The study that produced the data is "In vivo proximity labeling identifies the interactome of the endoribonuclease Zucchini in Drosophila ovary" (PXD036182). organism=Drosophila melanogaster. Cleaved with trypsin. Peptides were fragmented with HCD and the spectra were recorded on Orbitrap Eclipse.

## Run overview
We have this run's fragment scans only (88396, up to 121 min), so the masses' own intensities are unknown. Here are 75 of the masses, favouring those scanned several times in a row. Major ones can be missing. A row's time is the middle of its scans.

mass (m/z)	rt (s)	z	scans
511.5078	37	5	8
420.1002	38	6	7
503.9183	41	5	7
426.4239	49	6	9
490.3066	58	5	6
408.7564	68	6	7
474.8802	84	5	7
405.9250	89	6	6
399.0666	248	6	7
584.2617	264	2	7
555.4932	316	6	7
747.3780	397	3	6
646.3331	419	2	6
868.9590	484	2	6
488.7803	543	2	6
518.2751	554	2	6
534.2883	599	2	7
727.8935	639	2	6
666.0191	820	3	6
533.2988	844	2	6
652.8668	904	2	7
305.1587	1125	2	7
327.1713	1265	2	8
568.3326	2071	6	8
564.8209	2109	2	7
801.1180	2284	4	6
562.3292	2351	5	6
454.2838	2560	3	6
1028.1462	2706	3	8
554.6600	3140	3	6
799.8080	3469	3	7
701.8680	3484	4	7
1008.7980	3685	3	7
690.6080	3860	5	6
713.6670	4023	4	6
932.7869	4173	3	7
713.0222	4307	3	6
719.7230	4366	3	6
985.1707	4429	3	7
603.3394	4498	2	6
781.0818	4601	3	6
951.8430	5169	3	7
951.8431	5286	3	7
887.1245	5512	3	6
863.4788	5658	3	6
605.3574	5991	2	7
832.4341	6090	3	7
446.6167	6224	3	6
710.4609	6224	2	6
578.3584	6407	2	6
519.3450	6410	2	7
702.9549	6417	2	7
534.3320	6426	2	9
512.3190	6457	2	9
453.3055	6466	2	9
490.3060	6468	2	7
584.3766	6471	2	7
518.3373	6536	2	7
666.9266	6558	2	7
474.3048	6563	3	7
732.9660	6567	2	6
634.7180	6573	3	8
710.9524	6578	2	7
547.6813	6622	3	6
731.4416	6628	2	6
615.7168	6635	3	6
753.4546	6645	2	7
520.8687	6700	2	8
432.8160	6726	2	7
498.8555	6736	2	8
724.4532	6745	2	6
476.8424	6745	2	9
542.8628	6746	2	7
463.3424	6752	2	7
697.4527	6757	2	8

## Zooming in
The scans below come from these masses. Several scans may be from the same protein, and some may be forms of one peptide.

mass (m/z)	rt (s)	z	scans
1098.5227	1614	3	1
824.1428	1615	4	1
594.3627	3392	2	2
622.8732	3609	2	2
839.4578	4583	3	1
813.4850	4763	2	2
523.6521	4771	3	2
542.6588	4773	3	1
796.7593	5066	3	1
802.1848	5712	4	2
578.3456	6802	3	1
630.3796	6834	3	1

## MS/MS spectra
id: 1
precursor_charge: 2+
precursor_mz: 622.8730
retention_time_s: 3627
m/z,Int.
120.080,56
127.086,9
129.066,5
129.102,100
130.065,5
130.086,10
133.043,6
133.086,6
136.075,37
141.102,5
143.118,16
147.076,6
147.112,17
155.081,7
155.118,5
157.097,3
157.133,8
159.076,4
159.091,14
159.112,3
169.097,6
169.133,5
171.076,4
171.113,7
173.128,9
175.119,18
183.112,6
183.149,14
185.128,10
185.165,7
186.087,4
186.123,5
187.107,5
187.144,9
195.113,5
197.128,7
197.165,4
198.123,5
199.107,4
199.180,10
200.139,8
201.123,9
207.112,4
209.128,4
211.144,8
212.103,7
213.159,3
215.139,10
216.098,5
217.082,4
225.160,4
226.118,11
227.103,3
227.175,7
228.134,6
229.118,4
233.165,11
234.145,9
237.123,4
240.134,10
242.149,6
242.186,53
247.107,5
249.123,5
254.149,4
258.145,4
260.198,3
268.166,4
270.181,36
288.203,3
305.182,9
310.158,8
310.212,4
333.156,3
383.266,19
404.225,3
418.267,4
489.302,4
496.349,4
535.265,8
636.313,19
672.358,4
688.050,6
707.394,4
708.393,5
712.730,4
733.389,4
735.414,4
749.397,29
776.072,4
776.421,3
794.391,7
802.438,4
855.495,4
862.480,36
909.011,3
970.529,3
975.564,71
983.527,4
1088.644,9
Sequences that fit:
- (+57.02)-VLLLLTMTQR, fairly high
Protein: Protein lingerer (lig, Q86S05)
Peak assignments: a1 (129.102), b1 (157.097), y1 (175.119), internal LT-CO (187.144), internal LT-H2O (197.128), internal LL-CO (199.180), internal LT (215.139), internal LL (227.175), a2 (242.186), b2 (270.181), b3 (383.266), y3 (404.225), b4 (496.349), y4 (535.265), y5 (636.313), y6 (749.397), y7 (862.480), y8 (975.564), y9 (1088.644)

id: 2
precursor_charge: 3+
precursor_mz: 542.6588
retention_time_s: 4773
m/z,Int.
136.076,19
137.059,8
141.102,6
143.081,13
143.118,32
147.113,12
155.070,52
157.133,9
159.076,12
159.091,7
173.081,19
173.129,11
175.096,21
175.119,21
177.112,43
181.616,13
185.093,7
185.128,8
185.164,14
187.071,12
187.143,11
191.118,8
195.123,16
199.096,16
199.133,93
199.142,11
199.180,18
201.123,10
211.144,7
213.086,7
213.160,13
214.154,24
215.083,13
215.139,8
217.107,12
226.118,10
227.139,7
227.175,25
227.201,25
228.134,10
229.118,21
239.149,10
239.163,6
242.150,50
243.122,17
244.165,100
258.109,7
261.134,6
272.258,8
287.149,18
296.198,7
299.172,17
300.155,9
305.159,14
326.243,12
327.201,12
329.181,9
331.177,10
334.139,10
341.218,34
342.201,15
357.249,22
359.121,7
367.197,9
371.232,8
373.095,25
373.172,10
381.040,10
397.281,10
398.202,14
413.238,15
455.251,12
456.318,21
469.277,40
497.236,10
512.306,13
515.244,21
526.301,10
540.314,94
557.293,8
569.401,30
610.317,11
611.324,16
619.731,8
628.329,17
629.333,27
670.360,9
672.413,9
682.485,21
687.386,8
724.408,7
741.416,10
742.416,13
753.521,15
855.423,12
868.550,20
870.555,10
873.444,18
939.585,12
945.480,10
Sequences that fit:
- (+57.02)-LAVQAFADALLVIPK, medium
Protein: Chaperonin containing TCP1 subunit 6 (CCT6, Q9VXQ5), if the peptide is right
Peak assignments: a1 (143.118), y1 (147.113), a2 (214.154), y2-NH3 (227.139), b2 (242.150), y2 (244.165), internal ADA (258.109), internal AVQ (299.172), internal DAL (300.155), internal LLV (326.243), internal FAD (334.139), b3 (341.218), y3 (357.249), internal ALLV (397.281), internal DALL (413.238), y4 (456.318), b4 (469.277), b5 (540.314), y5 (569.401), b6-NH3 (670.360), y6 (682.485), b6 (687.386), y7 (753.521), y8 (868.550), b8 (873.444), y9 (939.585)

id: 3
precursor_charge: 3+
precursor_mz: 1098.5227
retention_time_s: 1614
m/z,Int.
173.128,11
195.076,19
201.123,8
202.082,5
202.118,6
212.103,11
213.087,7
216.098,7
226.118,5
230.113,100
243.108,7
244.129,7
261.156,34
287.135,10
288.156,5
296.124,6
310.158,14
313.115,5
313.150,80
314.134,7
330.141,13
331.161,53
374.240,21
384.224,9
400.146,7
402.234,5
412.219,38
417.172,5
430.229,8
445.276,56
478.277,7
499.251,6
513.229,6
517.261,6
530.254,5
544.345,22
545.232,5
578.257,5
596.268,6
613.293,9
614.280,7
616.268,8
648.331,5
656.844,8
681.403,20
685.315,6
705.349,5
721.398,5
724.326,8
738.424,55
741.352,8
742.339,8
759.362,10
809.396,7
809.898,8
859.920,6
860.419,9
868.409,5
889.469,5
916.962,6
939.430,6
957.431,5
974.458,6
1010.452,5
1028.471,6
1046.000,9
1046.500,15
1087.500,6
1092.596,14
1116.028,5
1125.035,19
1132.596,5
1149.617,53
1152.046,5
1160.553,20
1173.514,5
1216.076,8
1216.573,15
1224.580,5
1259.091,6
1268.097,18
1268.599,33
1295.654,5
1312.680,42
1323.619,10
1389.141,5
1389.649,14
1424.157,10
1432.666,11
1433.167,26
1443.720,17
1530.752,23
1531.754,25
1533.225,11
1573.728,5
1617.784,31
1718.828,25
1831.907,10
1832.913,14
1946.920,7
Sequences that fit:
- TQTVSNQSQAGTGSDLTSSMYGK(+226.08)GHVALNK, fairly high
Protein: Protein lingerer (lig, Q86S05)
Peak assignments: internal TV-CO (173.128), internal TV (201.123), internal SN (202.082), a2 (202.118), b2-H2O (212.103), b2-NH3 (213.087), internal QS (216.098), b2 (230.113), internal NQ (243.108), y2-NH3 (244.129), y2 (261.156), internal SQA (287.135), internal TVS (288.156), b3-H2O (313.150), b3-NH3 (314.134), internal SNQ (330.141), b3 (331.161), y3 (374.240), a4 (402.234), b4-H2O (412.219), internal SNQS (417.172), b4 (430.229), y4 (445.276), b5-H2O (499.251), b5 (517.261), y5 (544.345), b6-H2O (613.293), b6-NH3 (614.280), y10-NH3++ (648.331), y10++ (656.844), y6 (681.403), y7-NH3 (721.398), y7 (738.424), b7-H2O (741.352), b7-NH3 (742.339), b7 (759.362), y13++ (809.396), y13++ 13C (809.898), y14++ (859.920), y14++ 13C (860.419), b9-NH3 (957.431), b9 (974.458), b10-NH3 (1028.471), y18++ (1046.000), y18++ 13C (1046.500), y8 (1092.596), y20-H2O++ (1116.028), y20++ (1125.035), y9-NH3 (1132.596), y9 (1149.617), y21-NH3++ (1152.046), y21++ (1160.553), y22-NH3++ (1216.076), y22-NH3++ 13C (1216.573), y22++ (1224.580), y23-H2O++ (1259.091), y23++ (1268.097), y23++ 13C (1268.599), y10-NH3 (1295.654), y10 (1312.680), y24-NH3++ (1323.619), y25++ (1389.141), y25++ 13C (1389.649), y26-NH3++ (1424.157), y26++ (1432.666), y26++ 13C (1433.167), y11 (1443.720), y12 (1530.752), y12 13C (1531.754), y13 (1617.784), y14 (1718.828), y15 (1831.907), y15 13C (1832.913)

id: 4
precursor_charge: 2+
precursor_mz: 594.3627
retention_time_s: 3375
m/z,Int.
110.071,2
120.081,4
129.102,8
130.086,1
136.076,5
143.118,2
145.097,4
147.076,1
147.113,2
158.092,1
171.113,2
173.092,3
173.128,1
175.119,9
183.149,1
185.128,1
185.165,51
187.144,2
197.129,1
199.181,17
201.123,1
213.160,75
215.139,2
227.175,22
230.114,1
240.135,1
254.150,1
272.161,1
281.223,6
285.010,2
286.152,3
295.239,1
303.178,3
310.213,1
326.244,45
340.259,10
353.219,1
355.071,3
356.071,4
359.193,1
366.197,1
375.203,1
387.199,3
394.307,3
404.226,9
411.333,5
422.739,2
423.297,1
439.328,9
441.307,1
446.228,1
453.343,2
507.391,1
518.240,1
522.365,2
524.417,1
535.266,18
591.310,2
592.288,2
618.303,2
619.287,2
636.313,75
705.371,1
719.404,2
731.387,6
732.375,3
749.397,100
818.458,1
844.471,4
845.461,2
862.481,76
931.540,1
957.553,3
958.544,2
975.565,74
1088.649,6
Relative to scan 1, this peptide measures about 57.02 Da lighter. Shared peaks include scan 1's y1, y3, y4, y5, y6, y7, y8 and y9. Moved by the same mass: that scan's b2 to 213.160, b3 to 326.244, b4 to 439.328.
Sequences that fit:
- VLLLLTMTQR, high
Protein: Protein lingerer (lig, Q86S05)
Peak assignments: y1-NH3 (158.092), y1 (175.119), a2 (185.165), internal LT-CO (187.144), internal LT-H2O (197.129), internal LL-CO (199.181), b2 (213.160), internal LT (215.139), internal LL (227.175), internal TQ (230.114), y2-NH3 (286.152), y2 (303.178), b3 (326.244), internal LLL (340.259), y6-H2O++ (366.197), y6++ (375.203), y3-NH3 (387.199), y3 (404.226), a4 (411.333), y7-H2O++ (422.739), b4 (439.328), internal LLLT (441.307), internal LLLL (453.343), y4-NH3 (518.240), y4 (535.266), y5-H2O (618.303), y5-NH3 (619.287), y5 (636.313), y6-H2O (731.387), y6-NH3 (732.375), y6 (749.397), y7-H2O (844.471), y7-NH3 (845.461), y7 (862.481), y8-H2O (957.553), y8-NH3 (958.544), y8 (975.565), y9 (1088.649)

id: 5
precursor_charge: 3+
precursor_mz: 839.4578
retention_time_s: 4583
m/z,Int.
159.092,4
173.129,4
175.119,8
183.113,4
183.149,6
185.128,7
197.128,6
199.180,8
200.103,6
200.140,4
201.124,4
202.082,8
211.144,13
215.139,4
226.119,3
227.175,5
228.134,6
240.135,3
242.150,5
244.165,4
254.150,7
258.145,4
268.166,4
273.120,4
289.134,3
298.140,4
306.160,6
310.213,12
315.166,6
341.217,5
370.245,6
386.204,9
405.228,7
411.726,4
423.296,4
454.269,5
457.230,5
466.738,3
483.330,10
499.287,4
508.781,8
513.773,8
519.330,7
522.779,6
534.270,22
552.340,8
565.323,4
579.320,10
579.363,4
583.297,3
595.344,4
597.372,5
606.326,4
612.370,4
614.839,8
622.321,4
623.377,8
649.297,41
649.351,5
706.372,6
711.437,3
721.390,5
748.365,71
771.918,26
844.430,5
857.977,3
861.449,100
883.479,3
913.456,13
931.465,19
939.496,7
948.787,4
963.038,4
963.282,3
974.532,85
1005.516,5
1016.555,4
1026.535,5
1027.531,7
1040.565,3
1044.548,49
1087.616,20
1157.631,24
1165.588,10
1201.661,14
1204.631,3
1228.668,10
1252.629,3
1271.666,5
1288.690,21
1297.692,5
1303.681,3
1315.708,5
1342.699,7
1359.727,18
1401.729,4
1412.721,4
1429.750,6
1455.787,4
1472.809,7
Sequences that fit:
- KQILNSC(+57.02)SIIASNLLLVDEVMR, high
Protein: Chaperonin containing TCP1 subunit 6 (CCT6, Q9VXQ5)
Peak assignments: internal SI-CO (173.129), y1 (175.119), internal SI-H2O (183.113), internal IA (185.128), internal IL-CO (199.180), internal LN-CO (200.140), internal SI (201.124), internal NS (202.082), internal IL (227.175), internal LN (228.134), b2-NH3 (240.135), internal QI (242.150), internal ASN (273.120), y2-NH3 (289.134), y2 (306.160), internal LNS (315.166), internal ILN (341.217), b3 (370.245), internal IASN (386.204), y3 (405.228), b8-H2O++ (457.230), b4 (483.330), b9-H2O++ (513.773), b9++ (522.779), y4 (534.270), b10++ (579.320), b5-H2O (579.363), b5 (597.372), b11-NH3++ (606.326), b11++ (614.839), y5 (649.297), b12-H2O++ (649.351), b13-H2O++ (706.372), y6 (748.365), b14++ (771.918), b7 (844.430), y7 (861.449), b8-H2O (913.456), b8 (931.465), y8 (974.532), a9 (1016.555), b9-H2O (1026.535), b9-NH3 (1027.531), b9 (1044.548), y9 (1087.616), b10 (1157.631), y10 (1201.661), b11 (1228.668), y11-NH3 (1271.666), y11 (1288.690), b12-H2O (1297.692), b12 (1315.708), y12-NH3 (1342.699), y12 (1359.727), b13-NH3 (1412.721), b13 (1429.750), y13-NH3 (1455.787), y13 (1472.809)

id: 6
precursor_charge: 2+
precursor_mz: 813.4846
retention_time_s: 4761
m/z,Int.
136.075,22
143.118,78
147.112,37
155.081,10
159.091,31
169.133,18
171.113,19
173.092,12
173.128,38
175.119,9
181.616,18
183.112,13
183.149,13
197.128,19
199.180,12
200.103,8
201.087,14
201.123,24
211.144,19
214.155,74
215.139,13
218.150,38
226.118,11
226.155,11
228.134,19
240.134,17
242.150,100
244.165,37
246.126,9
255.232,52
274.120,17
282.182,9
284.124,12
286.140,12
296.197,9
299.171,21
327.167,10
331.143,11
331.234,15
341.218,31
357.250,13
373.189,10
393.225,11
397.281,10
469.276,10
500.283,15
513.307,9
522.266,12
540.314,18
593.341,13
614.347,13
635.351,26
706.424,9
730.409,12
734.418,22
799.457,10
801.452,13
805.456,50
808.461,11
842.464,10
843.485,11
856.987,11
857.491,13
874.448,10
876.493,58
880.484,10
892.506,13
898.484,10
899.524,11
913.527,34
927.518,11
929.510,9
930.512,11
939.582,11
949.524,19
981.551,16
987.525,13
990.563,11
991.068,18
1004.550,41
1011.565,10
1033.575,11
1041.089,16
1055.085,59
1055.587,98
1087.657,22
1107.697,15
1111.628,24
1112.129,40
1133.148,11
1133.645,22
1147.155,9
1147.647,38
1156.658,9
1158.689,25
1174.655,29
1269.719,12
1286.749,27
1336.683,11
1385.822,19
Sequences that fit:
- (+57.02)-LAVQAFADALLVIPK, fairly high
Protein: Chaperonin containing TCP1 subunit 6 (CCT6, Q9VXQ5)
Peak assignments: a1 (143.118), y1 (147.112), b1 (171.113), a2 (214.155), y2-H2O (226.155), b2 (242.150), y2 (244.165), internal AVQ (299.171), b3 (341.218), y3 (357.250), internal ALLV (397.281), b4 (469.276), b5 (540.314), y9 (939.582), b12 (1269.719)

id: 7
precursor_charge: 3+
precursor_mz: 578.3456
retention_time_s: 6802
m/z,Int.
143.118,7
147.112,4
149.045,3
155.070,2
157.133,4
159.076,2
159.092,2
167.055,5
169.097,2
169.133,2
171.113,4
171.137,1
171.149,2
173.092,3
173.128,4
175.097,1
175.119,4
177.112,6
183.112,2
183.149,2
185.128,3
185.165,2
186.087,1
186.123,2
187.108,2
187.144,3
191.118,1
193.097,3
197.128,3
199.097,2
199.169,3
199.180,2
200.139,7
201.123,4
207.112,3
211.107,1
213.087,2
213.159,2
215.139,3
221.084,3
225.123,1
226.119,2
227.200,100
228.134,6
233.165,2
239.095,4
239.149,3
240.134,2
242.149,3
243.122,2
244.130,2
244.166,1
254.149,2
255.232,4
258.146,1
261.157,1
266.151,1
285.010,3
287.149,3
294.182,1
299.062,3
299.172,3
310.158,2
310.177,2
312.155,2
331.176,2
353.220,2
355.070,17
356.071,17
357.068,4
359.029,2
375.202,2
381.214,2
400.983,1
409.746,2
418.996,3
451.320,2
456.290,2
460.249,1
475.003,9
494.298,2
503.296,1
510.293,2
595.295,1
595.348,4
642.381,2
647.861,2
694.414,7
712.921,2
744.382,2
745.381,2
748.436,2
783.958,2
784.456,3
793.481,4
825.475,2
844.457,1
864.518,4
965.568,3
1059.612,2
Sequences that fit:
- NLAVSLGLTAVVTIAYK, fairly high
Protein: Cyclope, isoform A (cype, Q9VMS1)
Peak assignments: y1 (147.112), a2 (200.139), b2-NH3 (211.107), b2 (228.134), b3 (299.172), y2 (310.177), y3 (381.214), y4 (494.298), y5 (595.348), y6 (694.414), y7 (793.481), y8 (864.518), y9 (965.568)

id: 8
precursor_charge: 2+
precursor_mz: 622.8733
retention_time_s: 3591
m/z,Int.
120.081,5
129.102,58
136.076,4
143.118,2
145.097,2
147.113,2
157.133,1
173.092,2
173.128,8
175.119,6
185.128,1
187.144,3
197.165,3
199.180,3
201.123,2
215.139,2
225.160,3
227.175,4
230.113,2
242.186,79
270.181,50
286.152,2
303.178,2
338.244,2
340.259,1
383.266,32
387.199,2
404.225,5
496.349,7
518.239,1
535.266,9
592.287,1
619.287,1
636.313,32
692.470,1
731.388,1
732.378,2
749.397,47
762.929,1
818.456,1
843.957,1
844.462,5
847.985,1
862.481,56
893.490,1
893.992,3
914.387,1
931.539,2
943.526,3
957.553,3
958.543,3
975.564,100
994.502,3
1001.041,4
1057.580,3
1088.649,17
The same precursor as scan 1. Recurring here: that scan's y1, y3, y4, y5, y6, y7, y8 and y9.
Sequences that fit:
- (+57.02)-VLLLLTMTQR, fairly high
Protein: Protein lingerer (lig, Q86S05)
Peak assignments: a1 (129.102), y1 (175.119), internal LT-CO (187.144), internal LL-CO (199.180), internal LT (215.139), internal LL (227.175), internal TQ (230.113), a2 (242.186), b2 (270.181), y2-NH3 (286.152), y2 (303.178), internal LLL (340.259), b3 (383.266), y3-NH3 (387.199), y3 (404.225), b4 (496.349), y4-NH3 (518.239), y4 (535.266), y5-NH3 (619.287), y5 (636.313), b6-H2O (692.470), y6-H2O (731.388), y6-NH3 (732.378), y6 (749.397), y7 (862.481), y8-H2O (957.553), y8-NH3 (958.543), y8 (975.564), y9 (1088.649)

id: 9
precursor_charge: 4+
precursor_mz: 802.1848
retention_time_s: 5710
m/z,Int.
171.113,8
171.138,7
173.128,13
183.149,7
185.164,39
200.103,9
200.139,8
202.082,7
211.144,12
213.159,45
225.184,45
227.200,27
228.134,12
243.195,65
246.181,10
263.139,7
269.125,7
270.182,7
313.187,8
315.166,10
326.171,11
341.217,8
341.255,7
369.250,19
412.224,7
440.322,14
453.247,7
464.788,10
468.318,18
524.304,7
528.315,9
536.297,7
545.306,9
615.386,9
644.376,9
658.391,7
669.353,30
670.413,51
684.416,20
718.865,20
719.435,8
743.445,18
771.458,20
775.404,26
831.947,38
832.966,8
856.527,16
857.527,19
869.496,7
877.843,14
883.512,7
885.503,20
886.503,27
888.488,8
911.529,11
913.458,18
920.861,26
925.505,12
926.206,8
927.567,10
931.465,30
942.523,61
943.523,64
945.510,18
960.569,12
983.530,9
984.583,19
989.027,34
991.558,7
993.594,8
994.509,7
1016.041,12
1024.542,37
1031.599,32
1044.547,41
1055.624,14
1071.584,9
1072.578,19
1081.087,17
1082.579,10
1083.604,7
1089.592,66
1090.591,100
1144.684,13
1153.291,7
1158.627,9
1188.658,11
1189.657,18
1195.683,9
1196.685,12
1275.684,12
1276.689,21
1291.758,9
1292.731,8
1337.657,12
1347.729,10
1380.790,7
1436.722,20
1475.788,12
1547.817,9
Sequences that fit:
- KQILNSC(+57.02)SIIASNLLLVDEVMRAGMTSLK selected as M+1, fairly high
Protein: Chaperonin containing TCP1 subunit 6 (CCT6, Q9VXQ5)
Peak assignments: internal LNS (315.166), internal ILN (341.217), y13++ (718.865), y14++ (775.404), y15++ (831.947), y16++ (888.488), b8-H2O (913.458), b8 (931.465), y17++ (945.510), y27+++ (983.530), y18++ (989.027), y9 (994.509), y19++ (1024.542), b9 (1044.547), y20-NH3++ (1072.578), y20++ (1081.087), b23-NH3++ (1276.689), y12 (1337.657), y13 (1436.722)

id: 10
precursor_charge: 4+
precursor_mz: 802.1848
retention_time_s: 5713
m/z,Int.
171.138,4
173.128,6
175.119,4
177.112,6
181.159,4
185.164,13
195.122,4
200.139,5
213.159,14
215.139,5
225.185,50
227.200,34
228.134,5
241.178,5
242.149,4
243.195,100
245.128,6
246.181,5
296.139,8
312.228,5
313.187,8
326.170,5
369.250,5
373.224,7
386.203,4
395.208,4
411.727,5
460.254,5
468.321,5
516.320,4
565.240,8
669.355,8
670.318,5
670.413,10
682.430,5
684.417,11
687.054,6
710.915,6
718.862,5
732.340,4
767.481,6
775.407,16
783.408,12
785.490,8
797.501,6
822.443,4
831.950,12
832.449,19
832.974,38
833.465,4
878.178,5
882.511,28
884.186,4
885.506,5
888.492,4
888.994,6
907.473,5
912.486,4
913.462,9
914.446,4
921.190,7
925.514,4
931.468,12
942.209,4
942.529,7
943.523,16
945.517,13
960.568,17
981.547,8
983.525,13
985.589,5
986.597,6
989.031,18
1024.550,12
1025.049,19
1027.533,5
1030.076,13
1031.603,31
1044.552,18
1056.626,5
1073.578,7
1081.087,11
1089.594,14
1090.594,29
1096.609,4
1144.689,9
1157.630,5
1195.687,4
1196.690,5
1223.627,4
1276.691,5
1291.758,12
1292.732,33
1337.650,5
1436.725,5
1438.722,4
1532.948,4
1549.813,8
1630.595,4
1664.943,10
Sequences that fit:
- KQILNSC(+57.02)SIIASNLLLVDEVMRAGMTSLK selected as M+1, fairly high
Protein: Chaperonin containing TCP1 subunit 6 (CCT6, Q9VXQ5)
Peak assignments: b3-NH3++ (177.112), internal IASN (386.203), y13++ (718.862), y14++ (775.407), y15++ (831.950), y15++ 13C (832.449), y16++ (888.492), y16++ 13C (888.994), b8-H2O (913.462), b8-NH3 (914.446), b8 (931.468), y17++ (945.517), y27+++ (983.525), y18++ (989.031), y19++ (1024.550), y19++ 13C (1025.049), b9-NH3 (1027.533), b9 (1044.552), y20++ (1081.087), b10 (1157.630), b23-NH3++ (1276.691), y12 (1337.650), y13 (1436.725), y14 (1549.813)

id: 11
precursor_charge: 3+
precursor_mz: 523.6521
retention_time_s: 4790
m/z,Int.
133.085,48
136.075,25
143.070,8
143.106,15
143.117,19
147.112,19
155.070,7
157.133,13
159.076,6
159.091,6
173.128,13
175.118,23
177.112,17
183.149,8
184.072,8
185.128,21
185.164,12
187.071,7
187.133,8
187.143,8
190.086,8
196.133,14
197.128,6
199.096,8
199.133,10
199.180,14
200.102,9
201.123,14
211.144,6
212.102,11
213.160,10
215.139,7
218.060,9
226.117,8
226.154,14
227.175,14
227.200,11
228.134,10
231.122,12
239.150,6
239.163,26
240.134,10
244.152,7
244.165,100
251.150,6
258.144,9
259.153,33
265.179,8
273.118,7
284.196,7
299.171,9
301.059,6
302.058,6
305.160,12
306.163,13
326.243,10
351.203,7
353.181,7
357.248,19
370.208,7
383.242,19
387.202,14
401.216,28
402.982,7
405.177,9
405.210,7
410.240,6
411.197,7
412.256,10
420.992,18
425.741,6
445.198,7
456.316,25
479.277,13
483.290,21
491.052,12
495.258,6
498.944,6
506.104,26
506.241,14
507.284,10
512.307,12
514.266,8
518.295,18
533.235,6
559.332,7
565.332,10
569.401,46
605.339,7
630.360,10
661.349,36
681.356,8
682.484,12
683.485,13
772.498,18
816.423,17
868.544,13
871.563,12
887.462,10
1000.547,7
Compared with scan 6, this peptide measures about 57.02 Da lighter. Shared peaks include that scan's y1, y2 and y3. Shifted by that mass: scan 6's b2 to 185.128, b3 to 284.196, b4 to 412.256, b5 to 483.290.
Sequences that fit:
- LAVQAFADALLVIPK, high
Protein: Chaperonin containing TCP1 subunit 6 (CCT6, Q9VXQ5)
Peak assignments: y1 (147.112), a2 (157.133), b2 (185.128), y2-H2O (226.154), y2 (244.165), b3 (284.196), internal AVQ (299.171), internal LLV (326.243), y3 (357.248), internal AVQA (370.208), internal AFAD (405.177), b4 (412.256), y4 (456.316), b5 (483.290), y5 (569.401), b6 (630.360), y6 (682.484), b8 (816.423), y8 (868.544), b9 (887.462), b10 (1000.547)

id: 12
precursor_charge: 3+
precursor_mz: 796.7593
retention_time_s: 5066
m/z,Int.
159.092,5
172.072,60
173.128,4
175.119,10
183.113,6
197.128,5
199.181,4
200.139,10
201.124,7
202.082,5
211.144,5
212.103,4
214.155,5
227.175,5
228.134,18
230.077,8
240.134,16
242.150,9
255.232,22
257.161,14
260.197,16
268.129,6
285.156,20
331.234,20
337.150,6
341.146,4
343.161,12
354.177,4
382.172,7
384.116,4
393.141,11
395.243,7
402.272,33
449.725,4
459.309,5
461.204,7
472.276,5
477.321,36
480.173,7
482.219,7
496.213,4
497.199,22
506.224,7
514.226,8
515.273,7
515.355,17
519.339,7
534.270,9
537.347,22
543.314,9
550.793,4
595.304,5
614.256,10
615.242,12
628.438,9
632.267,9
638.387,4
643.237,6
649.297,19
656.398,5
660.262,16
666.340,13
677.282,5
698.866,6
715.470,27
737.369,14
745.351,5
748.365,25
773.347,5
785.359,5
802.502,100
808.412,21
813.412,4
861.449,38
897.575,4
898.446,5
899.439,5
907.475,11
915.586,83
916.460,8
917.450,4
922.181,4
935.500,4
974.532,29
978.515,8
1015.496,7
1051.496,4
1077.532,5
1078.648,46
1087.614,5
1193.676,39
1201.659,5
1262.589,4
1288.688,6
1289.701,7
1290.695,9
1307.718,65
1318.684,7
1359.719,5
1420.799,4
Relative to scan 5, the neutral mass is about 128.10 Da lighter. Shared peaks include that scan's y5, y6, y7, y8, y9, y10, y11 and y12. Shifted by that mass: that scan's b3 to 242.150 (b2 here), b9 to 916.460 (b8 here).
Sequences that fit:
- QILNSC(+57.02)SIIASNLLLVDEVMR, high
Protein: Chaperonin containing TCP1 subunit 6 (CCT6, Q9VXQ5)
Peak assignments: y1 (175.119), a2 (214.155), b2 (242.150), y4 (534.270), y5-NH3 (632.267), y5 (649.297), y6 (748.365), b7-H2O (785.359), y7 (861.449), b8-H2O (898.446), b8 (916.460), y8 (974.532), y9 (1087.614), y10 (1201.659), y11 (1288.688), y11 13C (1289.701), y11 13C2 (1290.695), y12 (1359.719)
Probably co-isolated: LDAGTFGTMGVGPGFAVAAALFC(+57.02)R/3 at m/z 796.06, with y3 (482.219), y4 (595.304), y5 (666.340), y7 (808.412), y8 (907.475), y9 (978.515)

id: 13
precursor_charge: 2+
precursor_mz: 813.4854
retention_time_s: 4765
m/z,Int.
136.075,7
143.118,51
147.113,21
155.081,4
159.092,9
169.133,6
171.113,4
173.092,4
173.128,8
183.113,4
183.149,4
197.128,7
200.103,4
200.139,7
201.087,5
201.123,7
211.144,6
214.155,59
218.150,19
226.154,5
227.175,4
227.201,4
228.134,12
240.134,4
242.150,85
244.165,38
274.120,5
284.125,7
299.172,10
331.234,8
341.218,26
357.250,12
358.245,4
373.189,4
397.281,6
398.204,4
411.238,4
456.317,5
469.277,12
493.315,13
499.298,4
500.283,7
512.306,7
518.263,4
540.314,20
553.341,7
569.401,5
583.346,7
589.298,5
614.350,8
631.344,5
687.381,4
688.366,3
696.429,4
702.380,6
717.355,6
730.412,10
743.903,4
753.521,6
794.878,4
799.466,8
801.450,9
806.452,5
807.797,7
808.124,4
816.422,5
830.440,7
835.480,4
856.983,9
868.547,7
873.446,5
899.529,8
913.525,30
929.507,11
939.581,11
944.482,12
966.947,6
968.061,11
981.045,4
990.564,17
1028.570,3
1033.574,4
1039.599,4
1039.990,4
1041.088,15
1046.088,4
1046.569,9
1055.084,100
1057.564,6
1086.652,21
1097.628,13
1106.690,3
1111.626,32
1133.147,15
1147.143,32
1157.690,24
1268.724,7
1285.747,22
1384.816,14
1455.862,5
Same precursor as scan 6 and at about the same time. Recurring here: that scan's b2, b3, b4, b5, y1, y2, y3 and y9.
Sequences that fit:
- (+57.02)-LAVQAFADALLVIPK, fairly high
Protein: Chaperonin containing TCP1 subunit 6 (CCT6, Q9VXQ5)
Peak assignments: a1 (143.118), y1 (147.113), b1 (171.113), internal IP-CO (183.149), internal QA (200.103), internal VQ-CO (200.139), internal IP (211.144), a2 (214.155), y2-H2O (226.154), internal LL (227.175), internal VQ (228.134), b2 (242.150), y2 (244.165), internal AVQ (299.172), b3 (341.218), y3 (357.250), internal ALLV (397.281), y4 (456.317), b4 (469.277), b5 (540.314), y5 (569.401), b6 (687.381), y7 (753.521), y8 (868.547), b8 (873.446), y9 (939.581), b9 (944.482), b10 (1057.564), y10 (1086.652), y11 (1157.690), y12-NH3 (1268.724), y12 (1285.747), y13 (1384.816), y14 (1455.862)

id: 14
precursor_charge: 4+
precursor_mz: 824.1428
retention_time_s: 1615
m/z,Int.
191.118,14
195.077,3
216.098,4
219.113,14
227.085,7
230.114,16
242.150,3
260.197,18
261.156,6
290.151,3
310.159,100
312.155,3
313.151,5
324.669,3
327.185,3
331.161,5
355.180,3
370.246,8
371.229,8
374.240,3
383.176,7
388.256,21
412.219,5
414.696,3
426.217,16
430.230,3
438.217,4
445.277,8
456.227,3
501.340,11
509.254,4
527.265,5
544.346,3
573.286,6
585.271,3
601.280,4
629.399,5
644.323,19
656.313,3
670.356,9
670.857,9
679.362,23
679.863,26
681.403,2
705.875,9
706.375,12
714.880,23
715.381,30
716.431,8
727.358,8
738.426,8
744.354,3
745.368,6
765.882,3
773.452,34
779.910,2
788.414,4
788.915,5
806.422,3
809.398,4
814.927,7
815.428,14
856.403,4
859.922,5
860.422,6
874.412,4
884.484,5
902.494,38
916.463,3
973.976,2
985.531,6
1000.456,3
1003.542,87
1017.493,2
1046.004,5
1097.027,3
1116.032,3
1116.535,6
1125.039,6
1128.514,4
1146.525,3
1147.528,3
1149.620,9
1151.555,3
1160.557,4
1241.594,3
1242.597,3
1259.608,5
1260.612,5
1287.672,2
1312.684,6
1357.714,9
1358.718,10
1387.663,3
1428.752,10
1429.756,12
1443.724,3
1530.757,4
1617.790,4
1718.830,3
Same neutral mass as scan 3, at another charge and at about the same time. The peaks in common include scan 3's y12, y13, y13++, y14, y14++, y18++, y20++ and y21++.
Sequences that fit:
- TQTVSNQSQAGTGSDLTSSMYGK(+226.08)GHVALNK, fairly high
Protein: Protein lingerer (lig, Q86S05)
Peak assignments: b2 (230.114), y2 (261.156), b3-H2O (313.151), b3 (331.161), y3 (374.240), b4-H2O (412.219), b4 (430.230), y4 (445.277), y5 (544.346), y6 (681.403), y7 (738.426), y12++ (765.882), y13++ (809.398), y14++ (859.922), y14++ 13C (860.422), y15++ (916.463), y16++ (973.976), y17++ (1017.493), y18++ (1046.004), y20-H2O++ (1116.032), y20-NH3++ (1116.535), y20++ (1125.039), y9 (1149.620), y21-H2O++ (1151.555), y21++ (1160.557), y10 (1312.684), y11 (1443.724), y12 (1530.757), y13 (1617.790), y14 (1718.830)

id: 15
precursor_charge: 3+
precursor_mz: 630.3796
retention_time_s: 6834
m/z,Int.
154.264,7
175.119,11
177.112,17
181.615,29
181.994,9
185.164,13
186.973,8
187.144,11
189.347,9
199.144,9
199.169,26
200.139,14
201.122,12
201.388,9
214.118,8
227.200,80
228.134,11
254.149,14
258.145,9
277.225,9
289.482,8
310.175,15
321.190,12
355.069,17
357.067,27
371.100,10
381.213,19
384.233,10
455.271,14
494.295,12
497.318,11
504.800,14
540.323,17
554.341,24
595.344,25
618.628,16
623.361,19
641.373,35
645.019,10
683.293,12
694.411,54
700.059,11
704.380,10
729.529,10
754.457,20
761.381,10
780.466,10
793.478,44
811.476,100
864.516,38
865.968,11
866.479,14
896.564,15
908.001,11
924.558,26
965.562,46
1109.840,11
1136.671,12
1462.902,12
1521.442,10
Against scan 7, the neutral mass is about 156.10 Da heavier. Recurring here: scan 7's y2, y3, y4, y5, y6, y7, y8 and y9. Shifted by that mass: that scan's b2 to 384.233 (b3 here), b3 to 455.271 (b4 here).
Sequences that fit:
- RNLAVSLGLTAVVTIAYK, high
Protein: Cyclope, isoform A (cype, Q9VMS1)
Peak assignments: internal VV (199.144), internal NL-CO (200.139), internal SL (201.122), internal NL (228.134), internal AVS (258.145), y2 (310.175), b6++ (321.190), y3 (381.213), b3 (384.233), b4 (455.271), y4 (494.295), b10-NH3++ (504.800), b5 (554.341), y5 (595.344), b6-H2O (623.361), b6 (641.373), y6 (694.411), b7 (754.457), y7 (793.478), b8 (811.476), y8 (864.516), a9 (896.564), b9 (924.558), y9 (965.562)

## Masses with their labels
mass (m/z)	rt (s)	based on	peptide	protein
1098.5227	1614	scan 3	TQTVSNQSQAGTGSDLTSSMYGK(+226.08)GHVALNK	lig
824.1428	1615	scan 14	TQTVSNQSQAGTGSDLTSSMYGK(+226.08)GHVALNK	lig
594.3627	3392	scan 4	VLLLLTMTQR	lig
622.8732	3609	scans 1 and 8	(+57.02)-VLLLLTMTQR	lig
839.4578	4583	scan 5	KQILNSC(+57.02)SIIASNLLLVDEVMR	CCT6
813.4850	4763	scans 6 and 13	(+57.02)-LAVQAFADALLVIPK	CCT6
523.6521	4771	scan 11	LAVQAFADALLVIPK	CCT6
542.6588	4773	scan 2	(+57.02)-LAVQAFADALLVIPK (uncertain)	CCT6, if the peptide is right
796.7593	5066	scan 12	QILNSC(+57.02)SIIASNLLLVDEVMR	CCT6
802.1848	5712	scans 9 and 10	KQILNSC(+57.02)SIIASNLLLVDEVMRAGMTSLK selected as M+1	CCT6
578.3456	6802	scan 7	NLAVSLGLTAVVTIAYK	cype
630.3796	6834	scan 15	RNLAVSLGLTAVVTIAYK	cype

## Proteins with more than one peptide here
- Scans 1, 3, 4, 8 and 14: 2 peptides of Protein lingerer (lig, Q86S05). These scans cover residues 89-98 and 1217-1246 of its 1375 residues.
- Scans 5, 6, 9, 10, 11, 12 and 13: 4 peptides of Chaperonin containing TCP1 subunit 6 (CCT6, Q9VXQ5). These scans cover residues 437-451 and 504-532 of its 533 residues. Scan 2 may belong here too.
- Scans 7 and 15: 2 peptides of Cyclope, isoform A (cype, Q9VMS1). These scans cover residues 24-41 of its 77 residues.